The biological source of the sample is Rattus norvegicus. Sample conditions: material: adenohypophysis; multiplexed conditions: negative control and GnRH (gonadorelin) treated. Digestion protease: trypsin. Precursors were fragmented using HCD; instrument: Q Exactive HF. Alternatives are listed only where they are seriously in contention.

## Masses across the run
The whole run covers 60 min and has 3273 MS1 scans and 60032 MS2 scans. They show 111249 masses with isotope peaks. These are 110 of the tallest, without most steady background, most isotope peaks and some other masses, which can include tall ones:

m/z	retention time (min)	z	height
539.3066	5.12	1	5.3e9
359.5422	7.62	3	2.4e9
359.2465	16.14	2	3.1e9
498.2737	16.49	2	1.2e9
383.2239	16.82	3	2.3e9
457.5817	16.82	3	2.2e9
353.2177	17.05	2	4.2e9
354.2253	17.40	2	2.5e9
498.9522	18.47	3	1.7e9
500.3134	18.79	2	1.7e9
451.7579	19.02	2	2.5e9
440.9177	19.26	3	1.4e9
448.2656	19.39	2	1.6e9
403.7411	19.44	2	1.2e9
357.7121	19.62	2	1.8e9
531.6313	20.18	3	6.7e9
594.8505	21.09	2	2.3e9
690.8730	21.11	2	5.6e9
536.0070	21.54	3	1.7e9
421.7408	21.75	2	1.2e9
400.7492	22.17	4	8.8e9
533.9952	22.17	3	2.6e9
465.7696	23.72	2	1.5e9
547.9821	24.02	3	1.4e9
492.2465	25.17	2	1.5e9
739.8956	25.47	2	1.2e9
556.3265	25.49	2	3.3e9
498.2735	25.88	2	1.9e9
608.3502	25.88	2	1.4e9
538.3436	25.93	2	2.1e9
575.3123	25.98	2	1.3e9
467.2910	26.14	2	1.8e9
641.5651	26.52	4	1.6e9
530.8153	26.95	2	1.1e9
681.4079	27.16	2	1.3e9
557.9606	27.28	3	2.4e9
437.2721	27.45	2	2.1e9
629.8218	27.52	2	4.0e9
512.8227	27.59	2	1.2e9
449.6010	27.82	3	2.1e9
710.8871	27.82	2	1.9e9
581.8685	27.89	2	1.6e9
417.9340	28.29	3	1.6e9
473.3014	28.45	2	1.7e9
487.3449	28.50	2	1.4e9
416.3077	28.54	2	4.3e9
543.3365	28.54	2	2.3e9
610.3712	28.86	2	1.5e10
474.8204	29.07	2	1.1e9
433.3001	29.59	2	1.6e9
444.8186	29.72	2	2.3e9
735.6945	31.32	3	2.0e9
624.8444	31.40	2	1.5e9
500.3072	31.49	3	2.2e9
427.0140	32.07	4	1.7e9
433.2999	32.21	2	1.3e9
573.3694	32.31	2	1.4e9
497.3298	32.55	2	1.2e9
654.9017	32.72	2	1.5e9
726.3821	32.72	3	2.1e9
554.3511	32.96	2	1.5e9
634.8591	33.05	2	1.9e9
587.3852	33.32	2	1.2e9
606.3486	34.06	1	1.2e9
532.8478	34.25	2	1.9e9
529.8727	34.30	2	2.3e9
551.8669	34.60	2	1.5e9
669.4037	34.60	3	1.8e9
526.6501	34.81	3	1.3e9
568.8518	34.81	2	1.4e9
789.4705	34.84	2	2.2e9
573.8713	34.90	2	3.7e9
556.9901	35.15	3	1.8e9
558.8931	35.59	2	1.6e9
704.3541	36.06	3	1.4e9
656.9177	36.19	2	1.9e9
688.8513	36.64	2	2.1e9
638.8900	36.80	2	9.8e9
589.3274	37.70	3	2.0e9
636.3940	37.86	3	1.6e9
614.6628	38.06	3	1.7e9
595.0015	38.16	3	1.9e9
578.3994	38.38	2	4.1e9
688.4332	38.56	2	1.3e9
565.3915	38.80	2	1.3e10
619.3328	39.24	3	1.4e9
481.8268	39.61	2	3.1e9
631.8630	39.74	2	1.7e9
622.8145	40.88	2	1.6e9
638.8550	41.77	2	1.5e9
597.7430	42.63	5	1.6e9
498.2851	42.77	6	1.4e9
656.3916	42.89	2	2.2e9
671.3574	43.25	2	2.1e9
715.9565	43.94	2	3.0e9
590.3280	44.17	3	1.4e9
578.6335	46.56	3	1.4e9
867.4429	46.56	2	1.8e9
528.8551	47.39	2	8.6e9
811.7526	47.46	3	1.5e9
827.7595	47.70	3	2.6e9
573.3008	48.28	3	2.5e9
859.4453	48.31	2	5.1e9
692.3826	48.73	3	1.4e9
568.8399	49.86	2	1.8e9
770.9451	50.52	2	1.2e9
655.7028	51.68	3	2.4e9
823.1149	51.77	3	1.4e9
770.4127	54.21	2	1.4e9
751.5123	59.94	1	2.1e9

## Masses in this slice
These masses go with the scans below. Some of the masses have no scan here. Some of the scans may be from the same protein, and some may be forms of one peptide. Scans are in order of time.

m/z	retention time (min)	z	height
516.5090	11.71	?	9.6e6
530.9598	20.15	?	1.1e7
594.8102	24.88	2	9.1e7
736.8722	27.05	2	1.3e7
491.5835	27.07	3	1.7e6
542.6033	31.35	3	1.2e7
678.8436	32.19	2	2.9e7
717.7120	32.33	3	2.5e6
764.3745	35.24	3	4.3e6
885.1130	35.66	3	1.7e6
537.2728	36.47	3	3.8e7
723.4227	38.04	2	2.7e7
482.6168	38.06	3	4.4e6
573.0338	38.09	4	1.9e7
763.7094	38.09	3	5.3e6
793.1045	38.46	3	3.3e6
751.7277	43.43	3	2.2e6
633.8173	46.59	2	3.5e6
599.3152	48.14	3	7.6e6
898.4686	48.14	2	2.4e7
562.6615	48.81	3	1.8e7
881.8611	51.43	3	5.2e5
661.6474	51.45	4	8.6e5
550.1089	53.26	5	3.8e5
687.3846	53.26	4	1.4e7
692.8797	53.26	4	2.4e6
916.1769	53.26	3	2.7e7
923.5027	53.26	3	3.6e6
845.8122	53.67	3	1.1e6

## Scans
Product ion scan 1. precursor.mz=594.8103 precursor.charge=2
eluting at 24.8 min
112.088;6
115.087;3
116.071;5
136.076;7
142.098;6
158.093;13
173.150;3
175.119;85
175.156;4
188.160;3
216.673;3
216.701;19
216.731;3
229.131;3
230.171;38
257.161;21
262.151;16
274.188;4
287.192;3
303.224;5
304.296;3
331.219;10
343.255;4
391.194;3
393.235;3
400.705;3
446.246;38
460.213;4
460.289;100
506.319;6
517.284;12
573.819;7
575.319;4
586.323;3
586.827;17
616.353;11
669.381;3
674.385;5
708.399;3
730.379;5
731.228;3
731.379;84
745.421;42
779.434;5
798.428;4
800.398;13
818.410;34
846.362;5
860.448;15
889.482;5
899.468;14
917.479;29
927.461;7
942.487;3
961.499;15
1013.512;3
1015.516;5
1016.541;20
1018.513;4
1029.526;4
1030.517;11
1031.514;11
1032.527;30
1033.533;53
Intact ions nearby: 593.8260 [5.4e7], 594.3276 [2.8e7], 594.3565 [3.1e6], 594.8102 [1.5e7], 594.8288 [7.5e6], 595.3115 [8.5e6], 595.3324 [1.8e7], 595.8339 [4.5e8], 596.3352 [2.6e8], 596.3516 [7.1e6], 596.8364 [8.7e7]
Candidate: [+229.1629]-LYYEESR
Match probability: 99%
Source protein: Complement factor H (Cfh, Q91YB6)
Fragment ions:
mz,ion
112.088,imm R-NH3
136.076,imm Y
158.093,y1-NH3
175.119,y1
230.171,cleaved tag
262.151,y2
343.255,b1
391.194,y3
506.319,b2
669.381,b3
798.428,b4
846.362,y6
899.468,a5
927.461,b5

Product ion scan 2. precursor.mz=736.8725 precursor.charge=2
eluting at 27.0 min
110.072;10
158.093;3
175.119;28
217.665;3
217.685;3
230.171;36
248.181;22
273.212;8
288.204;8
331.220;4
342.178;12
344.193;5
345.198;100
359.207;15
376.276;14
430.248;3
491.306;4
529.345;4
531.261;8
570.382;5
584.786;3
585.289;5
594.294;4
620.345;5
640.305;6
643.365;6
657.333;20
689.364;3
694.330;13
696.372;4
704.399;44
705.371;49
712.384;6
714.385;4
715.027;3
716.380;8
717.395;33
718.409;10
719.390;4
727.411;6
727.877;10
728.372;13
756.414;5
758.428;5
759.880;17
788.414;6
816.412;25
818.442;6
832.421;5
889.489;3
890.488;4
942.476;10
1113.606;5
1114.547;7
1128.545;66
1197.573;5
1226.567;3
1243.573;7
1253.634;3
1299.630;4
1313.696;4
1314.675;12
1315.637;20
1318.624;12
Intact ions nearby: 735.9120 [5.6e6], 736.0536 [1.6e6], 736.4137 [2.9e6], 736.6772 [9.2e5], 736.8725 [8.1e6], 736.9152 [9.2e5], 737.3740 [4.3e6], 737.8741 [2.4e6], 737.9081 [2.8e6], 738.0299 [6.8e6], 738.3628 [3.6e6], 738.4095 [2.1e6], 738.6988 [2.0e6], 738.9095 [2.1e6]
Candidate: [+229.1629]-N[+0.9840]GEWVPSNPSR
Match probability: 99%
Source protein: Complement factor H (Cfh, Q91YB6)
Fragment ions:
mz,ion
158.093,y1-NH3
175.119,y1
230.171,cleaved tag
342.178,y3-NH3
345.198,b1
359.207,y3
531.261,b3
640.305,y6-NH3
657.333,y6
727.877,precursor-H2O^2+
728.372,precursor-H2O^2+ 13C
788.414,a5
816.412,b5
942.476,y8
1114.547,b8
1128.545,y10

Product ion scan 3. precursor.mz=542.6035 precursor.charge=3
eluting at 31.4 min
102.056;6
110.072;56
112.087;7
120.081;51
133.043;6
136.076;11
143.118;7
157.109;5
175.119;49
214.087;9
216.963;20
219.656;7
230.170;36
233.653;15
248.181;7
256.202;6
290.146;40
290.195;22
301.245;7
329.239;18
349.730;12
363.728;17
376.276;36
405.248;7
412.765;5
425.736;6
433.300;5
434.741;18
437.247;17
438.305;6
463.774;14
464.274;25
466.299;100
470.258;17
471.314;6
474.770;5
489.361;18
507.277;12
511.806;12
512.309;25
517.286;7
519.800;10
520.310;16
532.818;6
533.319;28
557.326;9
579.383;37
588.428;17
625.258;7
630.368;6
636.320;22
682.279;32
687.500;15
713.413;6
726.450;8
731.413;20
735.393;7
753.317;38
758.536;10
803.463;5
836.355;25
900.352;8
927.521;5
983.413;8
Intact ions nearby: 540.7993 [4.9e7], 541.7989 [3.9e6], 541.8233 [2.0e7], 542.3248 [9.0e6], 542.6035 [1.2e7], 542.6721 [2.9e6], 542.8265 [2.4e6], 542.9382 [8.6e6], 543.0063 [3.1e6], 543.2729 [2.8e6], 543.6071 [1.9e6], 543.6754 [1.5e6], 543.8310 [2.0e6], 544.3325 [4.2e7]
Candidate: [+229.1629]-VHLFM[+15.9949]AGGYDDR
Match probability: 99%
Source protein: Alpha-1,3/1,6-mannosyltransferase ALG2 (Alg2, A6KJG8)
Fragment ions:
mz,ion
110.072,imm H
112.087,imm R-NH3
120.081,imm F
136.076,imm Y
157.109,y1-H2O
175.119,y1
230.170,cleaved tag
233.653,b2^2+
290.146,y2
290.195,b3^2+
301.245,a1
329.239,b1
363.728,b4^2+
437.247,b5^2+
438.305,a2
466.299,b2
579.383,b3
625.258,y5
682.279,y6
726.450,b4
753.317,y7
836.355,y8-CH4SO
900.352,y8

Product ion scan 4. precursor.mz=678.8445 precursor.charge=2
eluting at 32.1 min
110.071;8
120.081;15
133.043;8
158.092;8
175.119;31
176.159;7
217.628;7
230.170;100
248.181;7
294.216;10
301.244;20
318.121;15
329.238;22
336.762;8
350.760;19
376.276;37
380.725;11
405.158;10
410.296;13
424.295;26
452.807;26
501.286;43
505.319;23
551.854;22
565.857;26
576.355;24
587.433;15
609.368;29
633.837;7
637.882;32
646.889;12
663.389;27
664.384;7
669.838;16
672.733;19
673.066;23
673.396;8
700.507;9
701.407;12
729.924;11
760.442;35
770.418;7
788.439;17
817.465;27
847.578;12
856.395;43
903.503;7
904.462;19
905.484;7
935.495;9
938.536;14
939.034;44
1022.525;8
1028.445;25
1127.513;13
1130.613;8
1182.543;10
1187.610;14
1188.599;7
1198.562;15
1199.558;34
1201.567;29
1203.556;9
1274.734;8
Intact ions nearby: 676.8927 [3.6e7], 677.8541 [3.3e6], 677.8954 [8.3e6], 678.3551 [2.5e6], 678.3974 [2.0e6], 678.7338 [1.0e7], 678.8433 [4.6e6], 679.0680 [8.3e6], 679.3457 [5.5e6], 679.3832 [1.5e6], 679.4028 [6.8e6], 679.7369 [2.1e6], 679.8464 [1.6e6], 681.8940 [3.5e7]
Candidate: [+229.1629]-VGDSLSFSC[+57.0215]R
Match probability: 99%
Source protein: Complement factor H (Cfh, Q91YB6)
Fragment ions:
mz,ion
120.081,imm F
133.043,imm C(cam)
158.092,y1-NH3
175.119,y1
230.170,cleaved tag
301.244,a1
318.121,y2-NH3
329.238,b1
405.158,y3-NH3
501.286,b3
669.838,precursor-H2O^2+
701.407,b5
760.442,a6
770.418,b6-H2O
788.439,b6
856.395,y7
935.495,b7
1022.525,b8
1028.445,y9
1182.543,b9

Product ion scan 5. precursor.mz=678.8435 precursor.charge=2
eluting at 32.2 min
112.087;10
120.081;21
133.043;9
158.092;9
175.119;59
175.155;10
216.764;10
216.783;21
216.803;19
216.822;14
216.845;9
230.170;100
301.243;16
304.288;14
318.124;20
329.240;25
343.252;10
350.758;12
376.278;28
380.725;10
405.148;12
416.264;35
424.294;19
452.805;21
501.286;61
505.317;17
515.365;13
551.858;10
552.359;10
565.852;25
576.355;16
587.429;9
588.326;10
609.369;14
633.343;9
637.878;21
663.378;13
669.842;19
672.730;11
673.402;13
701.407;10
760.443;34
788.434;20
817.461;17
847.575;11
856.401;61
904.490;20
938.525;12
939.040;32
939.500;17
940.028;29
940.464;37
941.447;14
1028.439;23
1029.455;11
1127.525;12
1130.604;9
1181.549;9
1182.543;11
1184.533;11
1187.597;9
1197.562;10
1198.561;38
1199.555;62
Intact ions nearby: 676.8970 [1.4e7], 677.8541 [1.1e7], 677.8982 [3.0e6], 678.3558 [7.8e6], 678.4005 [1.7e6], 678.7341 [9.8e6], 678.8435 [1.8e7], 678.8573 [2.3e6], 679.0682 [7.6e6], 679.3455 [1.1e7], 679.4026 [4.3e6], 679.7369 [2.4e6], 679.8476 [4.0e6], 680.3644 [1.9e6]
Same precursor as scan 4 and at about the same time. The peaks in common include scan 4's b1, b3, b5, b6, b9, y1, y7 and y9.
Candidate: [+229.1629]-VGDSLSFSC[+57.0215]R
Match probability: 99%
Source protein: Complement factor H (Cfh, Q91YB6)
Fragment ions:
mz,ion
112.087,imm R-NH3
120.081,imm F
133.043,imm C(cam)
158.092,y1-NH3
175.119,y1
230.170,cleaved tag
301.243,a1
318.124,y2-NH3
329.240,b1
405.148,y3-NH3
501.286,b3
588.326,b4
669.842,precursor-H2O^2+
701.407,b5
760.443,a6
788.434,b6
856.401,y7
1028.439,y9
1182.543,b9

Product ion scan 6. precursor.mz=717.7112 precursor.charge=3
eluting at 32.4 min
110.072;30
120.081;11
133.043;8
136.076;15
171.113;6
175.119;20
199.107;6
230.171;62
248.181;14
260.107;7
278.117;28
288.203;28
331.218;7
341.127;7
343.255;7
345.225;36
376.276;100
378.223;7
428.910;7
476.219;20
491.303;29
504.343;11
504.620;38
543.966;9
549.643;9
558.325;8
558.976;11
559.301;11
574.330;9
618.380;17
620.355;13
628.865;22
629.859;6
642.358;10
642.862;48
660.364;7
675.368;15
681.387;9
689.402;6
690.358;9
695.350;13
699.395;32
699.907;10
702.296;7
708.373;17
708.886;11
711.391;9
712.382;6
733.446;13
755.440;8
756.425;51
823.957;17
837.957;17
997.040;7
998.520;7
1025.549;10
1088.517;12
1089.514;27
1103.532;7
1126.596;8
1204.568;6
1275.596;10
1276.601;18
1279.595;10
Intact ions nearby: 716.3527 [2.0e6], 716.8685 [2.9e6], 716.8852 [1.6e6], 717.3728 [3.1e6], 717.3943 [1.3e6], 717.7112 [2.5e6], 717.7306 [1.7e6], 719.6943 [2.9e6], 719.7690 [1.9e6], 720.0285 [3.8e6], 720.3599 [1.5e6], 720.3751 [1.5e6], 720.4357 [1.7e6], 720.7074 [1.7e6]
Candidate: [+229.1629]-TK[+229.1629]C[+57.0215]IEGHINYPTC[+57.0215]V selected as M+1
Match probability: 99%
Source protein: Complement factor H (Cfh, Q91YB6)
Fragment ions:
mz,ion
110.072,imm H
133.043,imm C(cam)
136.076,imm Y
230.171,cleaved tag
260.107,y2-H2O
278.117,y2
331.218,b1
476.219,y4
574.330,b6^2+
642.862,b7^2+
699.395,b8^2+
756.425,b9^2+
837.957,b10^2+

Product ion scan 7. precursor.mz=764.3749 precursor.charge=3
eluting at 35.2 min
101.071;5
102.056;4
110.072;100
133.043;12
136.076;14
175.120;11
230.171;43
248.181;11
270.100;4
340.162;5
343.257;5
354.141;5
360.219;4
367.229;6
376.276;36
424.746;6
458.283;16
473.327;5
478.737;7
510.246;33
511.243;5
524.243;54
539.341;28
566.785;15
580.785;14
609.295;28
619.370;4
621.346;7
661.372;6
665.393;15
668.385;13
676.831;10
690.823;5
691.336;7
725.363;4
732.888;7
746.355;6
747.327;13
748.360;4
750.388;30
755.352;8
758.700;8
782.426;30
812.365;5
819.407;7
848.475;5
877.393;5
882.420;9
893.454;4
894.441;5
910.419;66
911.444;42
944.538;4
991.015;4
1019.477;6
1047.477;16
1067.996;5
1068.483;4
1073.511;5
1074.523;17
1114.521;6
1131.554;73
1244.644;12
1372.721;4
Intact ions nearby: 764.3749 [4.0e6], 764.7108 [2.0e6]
Candidate: [+229.1629]-LDYEC[+57.0215]HIGYENEYK[+229.1629]
Match probability: 99%
Source protein: Complement factor H (Cfh, Q91YB6)
Fragment ions:
mz,ion
102.056,imm E
110.072,imm H
133.043,imm C(cam)
136.076,imm Y
230.171,cleaved tag
343.257,b1
376.276,y1
458.283,b2
524.243,b6^2+
539.341,y2
580.785,b7^2+
609.295,b8^2+
621.346,b3
668.385,y3
690.823,b9^2+
750.388,b4
755.352,b10^2+
758.700,precursor-NH3^3+
782.426,y4
812.365,b11^2+
882.420,a5
893.454,y5-H2O
894.441,y5-NH3
910.419,b5
1019.477,a6
1047.477,b6
1074.523,y6
1114.521,y7-NH3
1131.554,y7
1244.644,y8

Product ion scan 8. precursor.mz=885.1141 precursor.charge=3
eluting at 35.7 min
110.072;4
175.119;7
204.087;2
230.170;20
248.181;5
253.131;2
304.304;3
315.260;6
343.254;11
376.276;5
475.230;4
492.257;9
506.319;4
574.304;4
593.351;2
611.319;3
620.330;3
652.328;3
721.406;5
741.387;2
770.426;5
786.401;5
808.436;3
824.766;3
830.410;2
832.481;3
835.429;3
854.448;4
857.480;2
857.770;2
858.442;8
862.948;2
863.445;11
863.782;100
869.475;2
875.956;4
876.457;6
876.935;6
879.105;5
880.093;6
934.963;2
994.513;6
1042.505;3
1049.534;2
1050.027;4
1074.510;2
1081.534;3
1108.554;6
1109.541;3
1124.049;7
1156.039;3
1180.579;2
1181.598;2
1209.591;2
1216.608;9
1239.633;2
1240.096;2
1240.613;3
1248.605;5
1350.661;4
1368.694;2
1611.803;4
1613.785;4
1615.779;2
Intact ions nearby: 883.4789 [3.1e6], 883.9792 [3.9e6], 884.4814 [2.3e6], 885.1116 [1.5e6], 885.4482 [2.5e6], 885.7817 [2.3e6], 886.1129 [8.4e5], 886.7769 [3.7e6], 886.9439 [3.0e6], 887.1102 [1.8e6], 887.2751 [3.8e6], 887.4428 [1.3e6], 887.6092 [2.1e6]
Candidate: [+229.1629]-IYSQSGENIEFM[+15.9949]C[+57.0215]K[+229.1629]PGYR
Match probability: 99%
Source protein: Complement factor H (Cfh, Q91YB6)
Fragment ions:
mz,ion
175.119,y1
230.170,cleaved tag
315.260,a1
343.254,b1
475.230,y4-NH3
492.257,y4
506.319,b2
593.351,b3
620.330,y8-CH4SO^2+
652.328,y8^2+
721.406,b4
808.436,b5
830.410,y11^2+
832.481,y5-NH3
863.782,precursor-CH4SO^3+
879.105,precursor-H2O^3+
994.513,b7
1042.505,y16-CH4SO^2+
1074.510,y16^2+
1081.534,b14^2+
1108.554,b8
1156.039,y17^2+
1240.096,b17^2+
1350.661,b10
1368.694,y9-CH4SO

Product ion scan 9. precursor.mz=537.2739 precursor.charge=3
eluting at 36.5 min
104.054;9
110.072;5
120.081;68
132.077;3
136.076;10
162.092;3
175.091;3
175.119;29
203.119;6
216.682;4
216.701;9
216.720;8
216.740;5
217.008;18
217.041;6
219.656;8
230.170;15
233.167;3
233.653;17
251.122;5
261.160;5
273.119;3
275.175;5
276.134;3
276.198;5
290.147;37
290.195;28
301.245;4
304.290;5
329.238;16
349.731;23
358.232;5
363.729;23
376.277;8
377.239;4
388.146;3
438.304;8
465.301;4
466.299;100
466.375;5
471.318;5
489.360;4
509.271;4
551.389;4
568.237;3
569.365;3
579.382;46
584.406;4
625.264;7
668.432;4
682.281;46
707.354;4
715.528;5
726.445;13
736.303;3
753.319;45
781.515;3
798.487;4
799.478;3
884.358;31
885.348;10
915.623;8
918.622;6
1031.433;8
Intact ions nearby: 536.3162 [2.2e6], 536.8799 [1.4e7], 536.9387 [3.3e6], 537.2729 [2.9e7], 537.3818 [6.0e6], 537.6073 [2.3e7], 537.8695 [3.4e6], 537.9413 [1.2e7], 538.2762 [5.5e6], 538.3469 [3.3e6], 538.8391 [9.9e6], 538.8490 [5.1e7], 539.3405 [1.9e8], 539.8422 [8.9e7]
Relative to scan 3, this peptide measures about 15.99 Da lighter. The peaks in common include that scan's b3^2+, b4, b4^2+, y1, y2, y5, y6 and y7. Shifted by that mass: scan 3's y8 to 884.358.
Candidate: [+229.1629]-VHLFMAGGYDDR
Match probability: 99%
Source protein: Alpha-1,3/1,6-mannosyltransferase ALG2 (Alg2, A6KJG8)
Fragment ions:
mz,ion
104.054,imm M
110.072,imm H
120.081,imm F
136.076,imm Y
175.119,y1
230.170,cleaved tag
233.167,LF-CO internal
233.653,b2^2+
261.160,LF internal
273.119,y2-NH3
290.147,y2
290.195,b3^2+
301.245,a1
329.238,b1
363.729,b4^2+
388.146,y3-NH3
438.304,a2
466.299,b2
551.389,a3
568.237,y4
579.382,b3
625.264,y5
682.281,y6
726.445,b4
753.319,y7
884.358,y8
1031.433,y9

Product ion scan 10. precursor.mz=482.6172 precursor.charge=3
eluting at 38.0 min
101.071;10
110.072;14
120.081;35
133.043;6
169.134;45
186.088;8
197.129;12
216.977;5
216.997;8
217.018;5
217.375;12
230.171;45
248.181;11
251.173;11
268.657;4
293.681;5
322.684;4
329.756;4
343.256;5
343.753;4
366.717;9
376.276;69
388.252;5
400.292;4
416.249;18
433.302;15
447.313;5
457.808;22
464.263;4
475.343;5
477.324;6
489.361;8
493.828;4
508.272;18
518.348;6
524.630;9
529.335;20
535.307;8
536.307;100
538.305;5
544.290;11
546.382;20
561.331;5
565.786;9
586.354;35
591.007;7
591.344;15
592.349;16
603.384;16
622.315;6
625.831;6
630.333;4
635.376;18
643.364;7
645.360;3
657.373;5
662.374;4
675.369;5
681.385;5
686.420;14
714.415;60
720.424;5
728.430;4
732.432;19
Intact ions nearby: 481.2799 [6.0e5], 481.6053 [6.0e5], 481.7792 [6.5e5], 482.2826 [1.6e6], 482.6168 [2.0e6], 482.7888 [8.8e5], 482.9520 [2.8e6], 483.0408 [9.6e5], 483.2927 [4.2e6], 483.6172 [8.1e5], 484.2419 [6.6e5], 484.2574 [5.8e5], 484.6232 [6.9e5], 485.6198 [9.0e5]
Candidate: [+229.1629]-WIGQPVC[+57.0215]K[+229.1629]
Match probability: 99%
Source protein: Complement factor H (Cfh, Q91YB6)
Fragment ions:
mz,ion
101.071,imm Q
133.043,imm C(cam)
169.134,PV-CO internal
186.088,GQ internal
197.129,PV internal
230.171,cleaved tag
268.657,y2^2+
366.717,y4^2+
376.276,y1
388.252,a1
416.249,b1
529.335,b2
536.307,y2
586.354,b3
635.376,y3
686.420,a4
714.415,b4
732.432,y4

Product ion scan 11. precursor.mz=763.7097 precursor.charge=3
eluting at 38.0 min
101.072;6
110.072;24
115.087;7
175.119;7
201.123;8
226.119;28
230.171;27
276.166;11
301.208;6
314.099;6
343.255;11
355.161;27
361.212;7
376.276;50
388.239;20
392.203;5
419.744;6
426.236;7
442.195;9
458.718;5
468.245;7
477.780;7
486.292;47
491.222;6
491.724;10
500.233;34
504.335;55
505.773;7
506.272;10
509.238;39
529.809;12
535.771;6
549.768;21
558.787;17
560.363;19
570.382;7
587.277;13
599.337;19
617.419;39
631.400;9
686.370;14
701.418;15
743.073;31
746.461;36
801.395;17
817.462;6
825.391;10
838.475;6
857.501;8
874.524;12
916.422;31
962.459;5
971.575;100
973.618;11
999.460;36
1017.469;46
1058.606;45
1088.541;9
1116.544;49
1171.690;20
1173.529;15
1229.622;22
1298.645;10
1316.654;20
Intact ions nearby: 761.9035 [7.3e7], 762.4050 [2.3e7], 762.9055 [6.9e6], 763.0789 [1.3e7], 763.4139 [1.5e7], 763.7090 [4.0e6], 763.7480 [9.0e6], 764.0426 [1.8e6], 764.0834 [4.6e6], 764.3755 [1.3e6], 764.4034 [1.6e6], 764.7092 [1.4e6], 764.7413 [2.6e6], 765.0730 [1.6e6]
Candidate: [+229.1629]-IWTAHYDPNHC[+57.0215]FIETR
Match probability: 90%
Source protein: Alpha-1,3/1,6-mannosyltransferase ALG2 (Alg2, A6KJG8)
Fragment ions:
mz,ion
110.072,imm H
175.119,y1
230.171,cleaved tag
276.166,y2
343.255,b1
419.744,b5^2+
558.787,b7^2+
587.277,y9^2+
701.418,b4
825.391,y6
838.475,b5
962.459,y7
Likely co-fragmented peptide: [+229.1629]-ASPNSDDTVLSPQELQK[+229.1629] (3+), giving y1 376.276, b2 388.239, y2 504.335, b4 599.337, y3 617.419, b5 686.370, y4 746.461, b6 801.395, y5 874.524, b7 916.422, y6 971.575, b8 1017.469, y7 1058.606, y8 1171.690, b10 1229.622, b11 1316.654

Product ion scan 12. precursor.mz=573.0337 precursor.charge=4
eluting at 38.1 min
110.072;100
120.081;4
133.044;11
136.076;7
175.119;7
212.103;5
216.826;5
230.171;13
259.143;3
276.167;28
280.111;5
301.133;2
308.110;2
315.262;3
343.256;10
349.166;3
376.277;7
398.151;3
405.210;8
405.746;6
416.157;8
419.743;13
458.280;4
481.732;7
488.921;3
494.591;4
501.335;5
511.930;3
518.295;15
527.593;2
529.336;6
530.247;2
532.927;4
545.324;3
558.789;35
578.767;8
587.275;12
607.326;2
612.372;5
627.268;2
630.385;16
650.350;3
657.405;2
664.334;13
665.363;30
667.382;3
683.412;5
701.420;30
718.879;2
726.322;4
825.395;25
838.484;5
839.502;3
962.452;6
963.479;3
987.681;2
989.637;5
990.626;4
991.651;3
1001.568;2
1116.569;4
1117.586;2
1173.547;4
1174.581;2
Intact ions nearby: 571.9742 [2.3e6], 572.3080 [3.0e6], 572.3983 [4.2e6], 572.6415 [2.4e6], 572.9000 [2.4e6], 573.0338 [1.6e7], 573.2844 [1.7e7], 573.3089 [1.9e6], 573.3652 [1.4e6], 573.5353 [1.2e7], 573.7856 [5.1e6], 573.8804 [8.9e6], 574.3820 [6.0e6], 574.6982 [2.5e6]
The same neutral mass as scan 11, at another charge and at about the same time. The peaks in common include that scan's b5, b5^2+, b7^2+, y1, y2, y6, y7 and y9^2+.
Candidate: [+229.1629]-IWTAHYDPNHC[+57.0215]FIETR
Match probability: 99%
Source protein: Alpha-1,3/1,6-mannosyltransferase ALG2 (Alg2, A6KJG8)
Fragment ions:
mz,ion
110.072,imm H
120.081,imm F
133.044,imm C(cam)
136.076,imm Y
175.119,y1
212.103,PN internal
230.171,cleaved tag
259.143,y2-NH3
276.167,y2
301.133,HY internal
315.262,a1
343.256,b1
405.210,y3
416.157,HYD internal
419.743,b5^2+
481.732,y7^2+
501.335,a2
518.295,y4
529.336,b2
558.789,b7^2+
578.767,y9-NH3^2+
587.275,y9^2+
612.372,b3-H2O
630.385,b3
664.334,b9^2+
665.363,y5
683.412,b4-H2O
701.420,b4
726.322,y11^2+
825.395,y6
838.484,b5
962.452,y7
1116.569,b7
1173.547,y9

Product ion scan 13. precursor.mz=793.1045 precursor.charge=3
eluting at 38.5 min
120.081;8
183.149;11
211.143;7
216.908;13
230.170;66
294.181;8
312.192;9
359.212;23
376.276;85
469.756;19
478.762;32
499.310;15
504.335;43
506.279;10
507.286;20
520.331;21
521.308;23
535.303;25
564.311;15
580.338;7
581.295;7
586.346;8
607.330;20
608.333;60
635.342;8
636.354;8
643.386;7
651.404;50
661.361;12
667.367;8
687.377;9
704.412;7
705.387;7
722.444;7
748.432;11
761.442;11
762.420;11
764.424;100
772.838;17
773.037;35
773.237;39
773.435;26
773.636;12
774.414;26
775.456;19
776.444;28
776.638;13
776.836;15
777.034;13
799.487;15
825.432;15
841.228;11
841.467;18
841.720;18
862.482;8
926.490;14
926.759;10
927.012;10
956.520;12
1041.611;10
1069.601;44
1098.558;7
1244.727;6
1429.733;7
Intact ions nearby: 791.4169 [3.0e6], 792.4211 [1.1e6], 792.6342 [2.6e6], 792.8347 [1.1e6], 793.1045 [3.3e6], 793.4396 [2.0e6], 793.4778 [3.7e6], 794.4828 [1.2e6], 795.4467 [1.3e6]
Candidate: [+229.1629]-IQHGFSGIPITATGTM[+15.9949]GSK[+229.1629]
Match probability: 90%
Source protein: Inosine-5'-monophosphate dehydrogenase 1 (Impdh1, D3ZLZ7)
Fragment ions:
mz,ion
120.081,imm F
230.170,cleaved tag
294.181,PIT-H2O internal
312.192,PIT internal
376.276,y1
469.756,b7-H2O^2+
478.762,b7^2+
520.331,y3
535.303,b8^2+
667.367,y4
704.412,y5-CH4SO
761.442,y6-CH4SO
774.414,y14-H2O^2+
825.432,y6
862.482,y7-CH4SO
926.490,y7
956.520,b7
1041.611,a8
1069.601,b8
1098.558,y9

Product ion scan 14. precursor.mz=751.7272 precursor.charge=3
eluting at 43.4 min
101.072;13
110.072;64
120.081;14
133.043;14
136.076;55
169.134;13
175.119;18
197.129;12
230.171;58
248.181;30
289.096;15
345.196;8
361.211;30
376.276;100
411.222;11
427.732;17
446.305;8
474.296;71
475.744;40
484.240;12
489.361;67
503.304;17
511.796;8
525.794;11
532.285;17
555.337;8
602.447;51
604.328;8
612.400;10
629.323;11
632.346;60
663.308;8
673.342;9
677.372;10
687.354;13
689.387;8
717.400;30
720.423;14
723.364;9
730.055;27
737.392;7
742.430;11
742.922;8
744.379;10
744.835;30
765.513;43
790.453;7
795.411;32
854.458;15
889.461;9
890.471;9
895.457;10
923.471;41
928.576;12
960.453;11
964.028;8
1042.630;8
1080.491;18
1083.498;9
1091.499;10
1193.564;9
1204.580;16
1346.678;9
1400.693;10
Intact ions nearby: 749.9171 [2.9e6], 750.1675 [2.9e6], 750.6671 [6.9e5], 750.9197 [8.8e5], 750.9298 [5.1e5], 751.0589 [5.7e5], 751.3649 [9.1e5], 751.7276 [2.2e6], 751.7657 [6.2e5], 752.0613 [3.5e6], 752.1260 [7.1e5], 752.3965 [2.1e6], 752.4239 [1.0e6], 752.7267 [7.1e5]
Candidate: [+229.1629]-SSVEYQC[+57.0215]QNYYLLK[+229.1629]
Match probability: 99%
Source protein: Complement factor H (Cfh, Q91YB6)
Fragment ions:
mz,ion
101.072,imm Q
133.043,imm C(cam)
136.076,imm Y
230.171,cleaved tag
376.276,y1
489.361,y2
503.304,b3
602.447,y3
632.346,b4
765.513,y4
795.411,b5
923.471,b6
928.576,y5
1083.498,b7

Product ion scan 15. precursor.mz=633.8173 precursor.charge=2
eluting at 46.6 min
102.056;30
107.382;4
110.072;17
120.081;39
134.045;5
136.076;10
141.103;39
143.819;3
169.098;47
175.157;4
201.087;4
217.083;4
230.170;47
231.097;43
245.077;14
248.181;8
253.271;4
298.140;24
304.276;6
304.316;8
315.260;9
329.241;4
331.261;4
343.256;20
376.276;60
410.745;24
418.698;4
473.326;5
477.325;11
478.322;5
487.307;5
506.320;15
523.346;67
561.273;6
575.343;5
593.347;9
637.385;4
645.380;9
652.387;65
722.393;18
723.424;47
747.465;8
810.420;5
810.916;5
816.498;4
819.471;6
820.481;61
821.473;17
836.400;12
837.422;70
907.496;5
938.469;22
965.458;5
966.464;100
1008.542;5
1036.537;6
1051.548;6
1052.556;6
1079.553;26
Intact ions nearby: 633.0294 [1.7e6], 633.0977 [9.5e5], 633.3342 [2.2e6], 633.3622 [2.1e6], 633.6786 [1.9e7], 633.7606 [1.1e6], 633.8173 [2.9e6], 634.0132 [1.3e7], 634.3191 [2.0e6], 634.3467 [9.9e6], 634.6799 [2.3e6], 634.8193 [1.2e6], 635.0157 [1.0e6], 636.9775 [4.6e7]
Candidate: [+229.1629]-VTGFLC[+57.0215]EPD
Match probability: 70%
Source protein: Alpha-1,3/1,6-mannosyltransferase ALG2 (Alg2, A6KJG8), if the peptide is right
Fragment ions:
mz,ion
102.056,imm E
120.081,imm F
134.045,y1
230.170,cleaved tag
231.097,y2
329.241,b1
487.307,b3
747.465,b5
907.496,b6
1008.542,a7
1036.537,b7

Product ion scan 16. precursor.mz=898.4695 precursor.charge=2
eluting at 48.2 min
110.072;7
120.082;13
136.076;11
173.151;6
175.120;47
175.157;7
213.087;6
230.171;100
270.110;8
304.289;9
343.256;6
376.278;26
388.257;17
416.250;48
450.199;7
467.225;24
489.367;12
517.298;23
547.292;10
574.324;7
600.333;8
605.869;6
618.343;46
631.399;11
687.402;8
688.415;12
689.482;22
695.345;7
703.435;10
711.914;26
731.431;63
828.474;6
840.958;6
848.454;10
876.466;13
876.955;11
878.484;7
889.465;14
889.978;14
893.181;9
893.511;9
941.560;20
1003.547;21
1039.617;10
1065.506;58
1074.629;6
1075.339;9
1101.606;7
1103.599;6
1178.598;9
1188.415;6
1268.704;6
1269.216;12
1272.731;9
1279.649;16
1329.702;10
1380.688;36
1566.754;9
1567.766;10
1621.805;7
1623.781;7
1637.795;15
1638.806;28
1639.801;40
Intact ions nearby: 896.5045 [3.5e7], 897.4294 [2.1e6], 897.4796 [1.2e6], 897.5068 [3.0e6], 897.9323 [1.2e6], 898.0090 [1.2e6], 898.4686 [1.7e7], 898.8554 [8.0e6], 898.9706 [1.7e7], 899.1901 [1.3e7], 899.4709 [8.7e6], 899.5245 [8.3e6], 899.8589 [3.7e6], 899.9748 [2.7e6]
Candidate: [+229.1629]-WTTLPIC[+57.0215]VEYER
Match probability: 99%
Source protein: Complement factor H (Cfh, Q91YB6)
Fragment ions:
mz,ion
136.076,imm Y
175.120,y1
230.171,cleaved tag
388.257,a1
416.250,b1
450.199,y3-NH3
467.225,y3
517.298,b2
600.333,b3-H2O
618.343,b3
695.345,y5
703.435,a4
731.431,b4
828.474,b5
889.465,precursor-H2O^2+
941.560,b6
1065.506,y8
1101.606,b7
1178.598,y9
1279.649,y10
1329.702,b9
1380.688,y11
1621.805,b11

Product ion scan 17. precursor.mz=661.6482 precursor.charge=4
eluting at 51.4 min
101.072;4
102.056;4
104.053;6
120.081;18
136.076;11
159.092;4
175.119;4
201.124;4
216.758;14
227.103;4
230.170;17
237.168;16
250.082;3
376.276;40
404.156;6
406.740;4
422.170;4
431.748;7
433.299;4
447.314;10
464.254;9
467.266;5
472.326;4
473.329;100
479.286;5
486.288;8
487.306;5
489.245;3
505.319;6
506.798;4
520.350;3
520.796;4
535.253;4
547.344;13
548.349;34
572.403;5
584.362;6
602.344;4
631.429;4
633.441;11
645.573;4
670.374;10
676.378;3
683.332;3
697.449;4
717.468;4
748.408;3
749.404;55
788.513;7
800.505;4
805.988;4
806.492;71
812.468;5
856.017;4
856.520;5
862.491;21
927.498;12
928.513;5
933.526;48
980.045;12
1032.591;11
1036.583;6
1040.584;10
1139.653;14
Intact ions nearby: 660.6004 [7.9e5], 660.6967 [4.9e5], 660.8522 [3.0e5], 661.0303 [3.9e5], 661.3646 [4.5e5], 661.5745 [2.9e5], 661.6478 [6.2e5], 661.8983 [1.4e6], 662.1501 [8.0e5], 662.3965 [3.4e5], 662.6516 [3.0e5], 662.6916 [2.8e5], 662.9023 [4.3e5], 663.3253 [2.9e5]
Candidate: [+229.1629]-IGSFDLAVPEK[+229.1629]IDDLVPK[+229.1629]
Match probability: 99%
Source protein: Alpha-1,3/1,6-mannosyltransferase ALG2 (Alg2, A6KJG8)
Fragment ions:
mz,ion
102.056,imm E
120.081,imm F
227.103,PE internal
230.170,cleaved tag
237.168,y2^2+
376.276,y1
473.329,y2
487.306,b3
572.403,y3
584.362,PEK[+229.1629] internal
697.449,PEK[+229.1629]I internal
749.404,b5
800.505,y5
806.492,y10^2+
812.468,PEK[+229.1629]ID internal
856.017,y11^2+
856.520,b12-NH3^2+
862.491,b6
927.498,PEK[+229.1629]IDD internal
933.526,b7
980.045,b14^2+
1032.591,b8
1036.583,b15^2+

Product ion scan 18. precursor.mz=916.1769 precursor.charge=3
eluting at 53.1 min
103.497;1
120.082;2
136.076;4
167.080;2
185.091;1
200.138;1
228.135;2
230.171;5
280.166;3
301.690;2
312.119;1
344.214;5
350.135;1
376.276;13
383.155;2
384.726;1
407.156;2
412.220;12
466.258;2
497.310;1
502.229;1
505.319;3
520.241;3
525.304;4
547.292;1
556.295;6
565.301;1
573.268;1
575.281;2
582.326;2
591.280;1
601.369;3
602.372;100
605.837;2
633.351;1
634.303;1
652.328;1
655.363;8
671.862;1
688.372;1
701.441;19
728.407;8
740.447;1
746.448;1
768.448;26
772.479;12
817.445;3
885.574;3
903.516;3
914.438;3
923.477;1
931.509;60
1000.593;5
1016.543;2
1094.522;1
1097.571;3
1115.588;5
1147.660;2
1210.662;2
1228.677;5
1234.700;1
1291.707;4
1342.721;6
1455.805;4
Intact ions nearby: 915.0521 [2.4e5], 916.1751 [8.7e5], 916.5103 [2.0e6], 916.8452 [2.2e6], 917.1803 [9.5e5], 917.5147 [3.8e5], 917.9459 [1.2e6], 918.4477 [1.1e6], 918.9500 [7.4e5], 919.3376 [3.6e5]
Candidate: [+229.1629]-NPDVLYPSLNIGSFDLAVPEK[+229.1629]
Match probability: 99%
Source protein: Alpha-1,3/1,6-mannosyltransferase ALG2 (Alg2, A6KJG8)
Fragment ions:
mz,ion
120.082,imm F
136.076,imm Y
167.080,PS-H2O internal
185.091,PS internal
200.138,LN-CO internal
228.135,LN internal
230.171,cleaved tag
301.690,y3^2+
344.214,b1
350.135,SFD internal
376.276,y1
407.156,GSFD internal
412.220,PSLN internal
505.319,y2
525.304,PSLNI internal
556.295,b3
582.326,PSLNIG internal
602.372,y3
655.363,b4
701.441,y4
740.447,a5
768.448,b5
772.479,y5
903.516,a6
931.509,b6
1000.593,y7
1115.588,b8
1147.660,y8
1210.662,b9-H2O
1228.677,b9
1234.700,y9
1291.707,y10
1342.721,b10
1455.805,b11

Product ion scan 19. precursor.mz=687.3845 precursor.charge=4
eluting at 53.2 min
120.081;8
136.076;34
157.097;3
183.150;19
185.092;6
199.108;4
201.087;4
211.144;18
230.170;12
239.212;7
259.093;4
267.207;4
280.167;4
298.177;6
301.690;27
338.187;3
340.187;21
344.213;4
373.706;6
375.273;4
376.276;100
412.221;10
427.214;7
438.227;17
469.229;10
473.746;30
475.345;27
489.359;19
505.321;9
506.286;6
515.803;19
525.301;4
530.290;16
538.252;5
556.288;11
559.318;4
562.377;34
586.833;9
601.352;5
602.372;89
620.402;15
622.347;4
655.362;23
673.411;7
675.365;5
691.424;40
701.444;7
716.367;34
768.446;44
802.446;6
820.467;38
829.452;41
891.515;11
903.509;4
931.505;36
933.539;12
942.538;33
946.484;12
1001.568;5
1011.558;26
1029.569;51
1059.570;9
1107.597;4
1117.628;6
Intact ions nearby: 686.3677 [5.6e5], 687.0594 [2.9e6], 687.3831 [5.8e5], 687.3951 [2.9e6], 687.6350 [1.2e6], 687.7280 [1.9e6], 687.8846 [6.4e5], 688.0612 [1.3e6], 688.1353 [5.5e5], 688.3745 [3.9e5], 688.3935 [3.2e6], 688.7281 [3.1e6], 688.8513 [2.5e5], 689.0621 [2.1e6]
The same neutral mass as scan 18, in a different charge state and at about the same time. The peaks in common include that scan's b4, b5, b6, y1, y2, y3, y3^2+ and y4.
Candidate: [+229.1629]-NPDVLYPSLNIGSFDLAVPEK[+229.1629]
Match probability: 90%
Source protein: Alpha-1,3/1,6-mannosyltransferase ALG2 (Alg2, A6KJG8)
Fragment ions:
mz,ion
120.081,imm F
136.076,imm Y
230.170,cleaved tag
280.167,PSL-H2O internal
298.177,PSL internal
301.690,y3^2+
344.213,b1
376.276,y1
412.221,PSLN internal
505.321,y2
525.301,PSLNI internal
556.288,b3
602.372,y3
655.362,b4
701.444,y4
768.446,b5
903.509,a6
931.505,b6
Likely co-fragmented peptide: [+229.1629]-ELEDLLSPLEESVK[+229.1629] (3+), giving y2 475.345, y3 562.377, y4 691.424, b4 716.367, y5 820.467, b5 829.452, b6 942.538, b7 1029.569, y8 1117.628

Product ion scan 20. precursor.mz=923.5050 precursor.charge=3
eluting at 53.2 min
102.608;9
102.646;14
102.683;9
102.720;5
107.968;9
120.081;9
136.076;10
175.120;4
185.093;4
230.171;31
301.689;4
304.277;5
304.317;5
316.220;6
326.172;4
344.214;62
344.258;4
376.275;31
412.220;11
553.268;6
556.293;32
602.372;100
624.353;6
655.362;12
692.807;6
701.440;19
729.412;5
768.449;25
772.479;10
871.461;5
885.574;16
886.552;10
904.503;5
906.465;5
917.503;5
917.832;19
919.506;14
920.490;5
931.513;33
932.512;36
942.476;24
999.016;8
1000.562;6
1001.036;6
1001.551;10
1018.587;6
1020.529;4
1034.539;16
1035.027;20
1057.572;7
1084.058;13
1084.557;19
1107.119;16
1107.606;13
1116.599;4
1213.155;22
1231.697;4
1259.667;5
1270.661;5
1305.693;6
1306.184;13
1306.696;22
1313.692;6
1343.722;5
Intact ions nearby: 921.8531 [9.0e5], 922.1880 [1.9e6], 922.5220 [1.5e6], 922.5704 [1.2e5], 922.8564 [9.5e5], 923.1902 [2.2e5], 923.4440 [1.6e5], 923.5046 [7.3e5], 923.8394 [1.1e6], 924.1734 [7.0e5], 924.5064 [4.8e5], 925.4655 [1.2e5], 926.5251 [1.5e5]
Against scan 19, this peptide measures about 21.98 Da heavier. Recurring here: scan 19's b3, b4, b5, b6, y1, y3, y3^2+ and y4.
Candidate: [+229.1629]-NPDVLYPSLNIGSFDLAVPEK[+229.1629], carrying a sodium ion in place of a proton (+21.982 Da) at an undetermined site
Match probability: 90%
Source protein: Alpha-1,3/1,6-mannosyltransferase ALG2 (Alg2, A6KJG8)
Fragment ions:
mz,ion
120.081,imm F
136.076,imm Y
185.093,PS internal
230.171,cleaved tag
301.689,y3^2+
316.220,a1
326.172,VPE internal
344.214,b1
376.275,y1
412.220,PSLN internal
556.293,b3
602.372,y3
655.362,b4
701.440,y4
768.449,b5
772.479,y5
885.574,y6
917.503,precursor-H2O^3+
917.832,precursor-NH3^3+
919.506,y15^2+
931.513,b6
932.512,b6 13C
1001.036,y16^2+
1057.572,y17^2+
1107.119,y18^2+
1213.155,y20^2+
1313.692,y10

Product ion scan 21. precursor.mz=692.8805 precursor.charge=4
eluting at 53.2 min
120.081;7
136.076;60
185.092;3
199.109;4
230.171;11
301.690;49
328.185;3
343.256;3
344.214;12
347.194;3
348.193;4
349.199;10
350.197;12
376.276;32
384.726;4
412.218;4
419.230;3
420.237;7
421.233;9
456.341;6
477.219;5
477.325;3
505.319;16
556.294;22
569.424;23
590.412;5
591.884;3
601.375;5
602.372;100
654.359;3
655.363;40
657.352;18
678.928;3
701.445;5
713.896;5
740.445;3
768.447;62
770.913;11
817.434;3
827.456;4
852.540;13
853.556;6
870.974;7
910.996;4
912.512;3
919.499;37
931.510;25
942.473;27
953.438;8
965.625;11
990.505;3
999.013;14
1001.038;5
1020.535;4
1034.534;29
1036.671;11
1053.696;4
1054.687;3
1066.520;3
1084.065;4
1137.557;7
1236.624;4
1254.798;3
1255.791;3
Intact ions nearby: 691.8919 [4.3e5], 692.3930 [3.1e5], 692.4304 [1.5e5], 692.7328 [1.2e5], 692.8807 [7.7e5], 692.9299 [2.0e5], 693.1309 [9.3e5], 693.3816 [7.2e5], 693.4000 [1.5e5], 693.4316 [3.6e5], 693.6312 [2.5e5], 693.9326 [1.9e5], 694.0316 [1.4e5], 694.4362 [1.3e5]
The same neutral mass as scan 20, at another charge and at about the same time. Recurring here: that scan's b5, b6, y1, y3, y3^2+, y4, y15^2+ and y16^2+.
Candidate: [+229.1629]-NPDVLYPSLNIGSFDLAVPEK[+229.1629] and a sodium ion in place of a proton (+21.982 Da), position not fixed by the fragments
Match probability: 90%
Source protein: Alpha-1,3/1,6-mannosyltransferase ALG2 (Alg2, A6KJG8)
Fragment ions:
mz,ion
120.081,imm F
136.076,imm Y
185.092,PS internal
230.171,cleaved tag
301.690,y3^2+
328.185,DVL internal
344.214,b1
376.276,y1
412.218,PSLN internal
505.319,y2
556.294,b3
602.372,y3
655.363,b4
657.352,y10^2+
701.445,y4
713.896,y11^2+
768.447,b5
770.913,y12^2+
827.456,y13^2+
870.974,y14^2+
919.499,y15^2+
931.510,b6
1001.038,y16^2+

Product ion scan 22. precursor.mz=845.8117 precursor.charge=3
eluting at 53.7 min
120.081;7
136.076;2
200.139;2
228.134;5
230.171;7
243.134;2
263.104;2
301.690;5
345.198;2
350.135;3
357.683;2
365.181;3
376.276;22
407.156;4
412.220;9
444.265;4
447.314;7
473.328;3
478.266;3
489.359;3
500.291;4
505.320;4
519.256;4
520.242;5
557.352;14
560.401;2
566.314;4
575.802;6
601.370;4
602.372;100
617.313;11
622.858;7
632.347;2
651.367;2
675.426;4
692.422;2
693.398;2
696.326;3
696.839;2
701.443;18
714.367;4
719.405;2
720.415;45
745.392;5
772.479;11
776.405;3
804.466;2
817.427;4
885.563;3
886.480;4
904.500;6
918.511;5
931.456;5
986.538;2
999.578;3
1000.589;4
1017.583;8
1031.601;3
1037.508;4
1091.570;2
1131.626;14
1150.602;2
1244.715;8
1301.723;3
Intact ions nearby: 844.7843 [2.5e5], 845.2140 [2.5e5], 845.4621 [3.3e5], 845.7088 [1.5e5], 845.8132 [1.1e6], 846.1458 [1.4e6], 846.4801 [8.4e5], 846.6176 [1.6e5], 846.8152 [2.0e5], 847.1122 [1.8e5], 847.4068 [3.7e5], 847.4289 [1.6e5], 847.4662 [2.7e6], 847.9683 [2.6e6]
Relative to scan 18, this peptide measures about 211.10 Da lighter. The peaks in common include that scan's y1, y2, y3, y3^2+, y4, y5 and y7. Shifted by that mass: scan 18's b3 to 345.198 (b1 here), b4 to 444.265 (b2 here), b5 to 557.352 (b3 here), b6 to 720.415 (b4 here), b8 to 904.500 (b6 here).
Candidate: [+229.1629]-DVLYPSLNIGSFDLAVPEK[+229.1629]
Match probability: 99%
Source protein: Alpha-1,3/1,6-mannosyltransferase ALG2 (Alg2, A6KJG8)
Fragment ions:
mz,ion
120.081,imm F
136.076,imm Y
200.139,LN-CO internal
228.134,LN internal
230.171,cleaved tag
263.104,FD internal
301.690,y3^2+
345.198,b1
350.135,SFD internal
376.276,y1
407.156,GSFD internal
412.220,PSLN internal
444.265,b2
505.320,y2
557.352,b3
602.372,y3
692.422,a4
701.443,y4
720.415,b4
772.479,y5
885.563,y6
904.500,b6
999.578,b7-H2O
1000.589,y7
1017.583,b7
1131.626,b8
1244.715,b9
1301.723,b10

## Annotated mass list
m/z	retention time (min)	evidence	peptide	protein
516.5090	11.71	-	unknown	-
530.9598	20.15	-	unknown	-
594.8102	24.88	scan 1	[+229.1629]-LYYEESR	Cfh
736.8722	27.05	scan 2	[+229.1629]-N[+0.9840]GEWVPSNPSR	Cfh
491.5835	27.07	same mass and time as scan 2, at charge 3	[+229.1629]-N[+0.9840]GEWVPSNPSR	Cfh
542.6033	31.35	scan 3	[+229.1629]-VHLFM[+15.9949]AGGYDDR	Alg2
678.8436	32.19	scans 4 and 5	[+229.1629]-VGDSLSFSC[+57.0215]R	Cfh
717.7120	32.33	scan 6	[+229.1629]-TK[+229.1629]C[+57.0215]IEGHINYPTC[+57.0215]V selected as M+1	Cfh
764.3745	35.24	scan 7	[+229.1629]-LDYEC[+57.0215]HIGYENEYK[+229.1629]	Cfh
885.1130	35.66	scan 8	[+229.1629]-IYSQSGENIEFM[+15.9949]C[+57.0215]K[+229.1629]PGYR	Cfh
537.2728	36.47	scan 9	[+229.1629]-VHLFMAGGYDDR	Alg2
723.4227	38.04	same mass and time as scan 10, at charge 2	[+229.1629]-WIGQPVC[+57.0215]K[+229.1629]	Cfh
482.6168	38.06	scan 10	[+229.1629]-WIGQPVC[+57.0215]K[+229.1629]	Cfh
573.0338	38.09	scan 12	[+229.1629]-IWTAHYDPNHC[+57.0215]FIETR	Alg2
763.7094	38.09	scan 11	[+229.1629]-IWTAHYDPNHC[+57.0215]FIETR	Alg2
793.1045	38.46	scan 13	[+229.1629]-IQHGFSGIPITATGTM[+15.9949]GSK[+229.1629]	Impdh1
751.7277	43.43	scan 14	[+229.1629]-SSVEYQC[+57.0215]QNYYLLK[+229.1629]	Cfh
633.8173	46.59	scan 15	[+229.1629]-VTGFLC[+57.0215]EPD (uncertain)	Alg2, if the peptide is right
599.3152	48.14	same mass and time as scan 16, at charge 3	[+229.1629]-WTTLPIC[+57.0215]VEYER	Cfh
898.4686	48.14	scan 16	[+229.1629]-WTTLPIC[+57.0215]VEYER	Cfh
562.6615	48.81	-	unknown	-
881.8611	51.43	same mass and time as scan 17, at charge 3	[+229.1629]-IGSFDLAVPEK[+229.1629]IDDLVPK[+229.1629]	Alg2
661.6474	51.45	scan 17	[+229.1629]-IGSFDLAVPEK[+229.1629]IDDLVPK[+229.1629]	Alg2
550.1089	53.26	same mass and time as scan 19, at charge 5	[+229.1629]-NPDVLYPSLNIGSFDLAVPEK[+229.1629]	Alg2
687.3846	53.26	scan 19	[+229.1629]-NPDVLYPSLNIGSFDLAVPEK[+229.1629]	Alg2
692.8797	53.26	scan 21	[+229.1629]-NPDVLYPSLNIGSFDLAVPEK[+229.1629], carrying a sodium ion in place of a proton (+21.982 Da) at an undetermined site	Alg2
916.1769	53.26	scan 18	[+229.1629]-NPDVLYPSLNIGSFDLAVPEK[+229.1629]	Alg2
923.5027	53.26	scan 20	[+229.1629]-NPDVLYPSLNIGSFDLAVPEK[+229.1629] with a sodium ion in place of a proton (+21.982 Da) (unlocalised)	Alg2
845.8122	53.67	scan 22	[+229.1629]-DVLYPSLNIGSFDLAVPEK[+229.1629]	Alg2

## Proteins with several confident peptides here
- Scans 1, 2, 4, 5, 6, 7, 8, 10, 14 and 16: 9 peptides of Complement factor H (Cfh, Q91YB6). These scans cover residues 68-78, 335-341, 532-545, 589-598, 677-688, 1043-1050, 1139-1152, 1196-1213 and 1223-1236 of its 1236 residues.
- Scans 3, 9, 11, 12, 17, 18, 19, 20, 21 and 22: 5 peptides of Alpha-1,3/1,6-mannosyltransferase ALG2 (Alg2, A6KJG8). These scans cover residues 49-64, 195-222 and 262-273 of its 415 residues. Scan 15 may belong here too.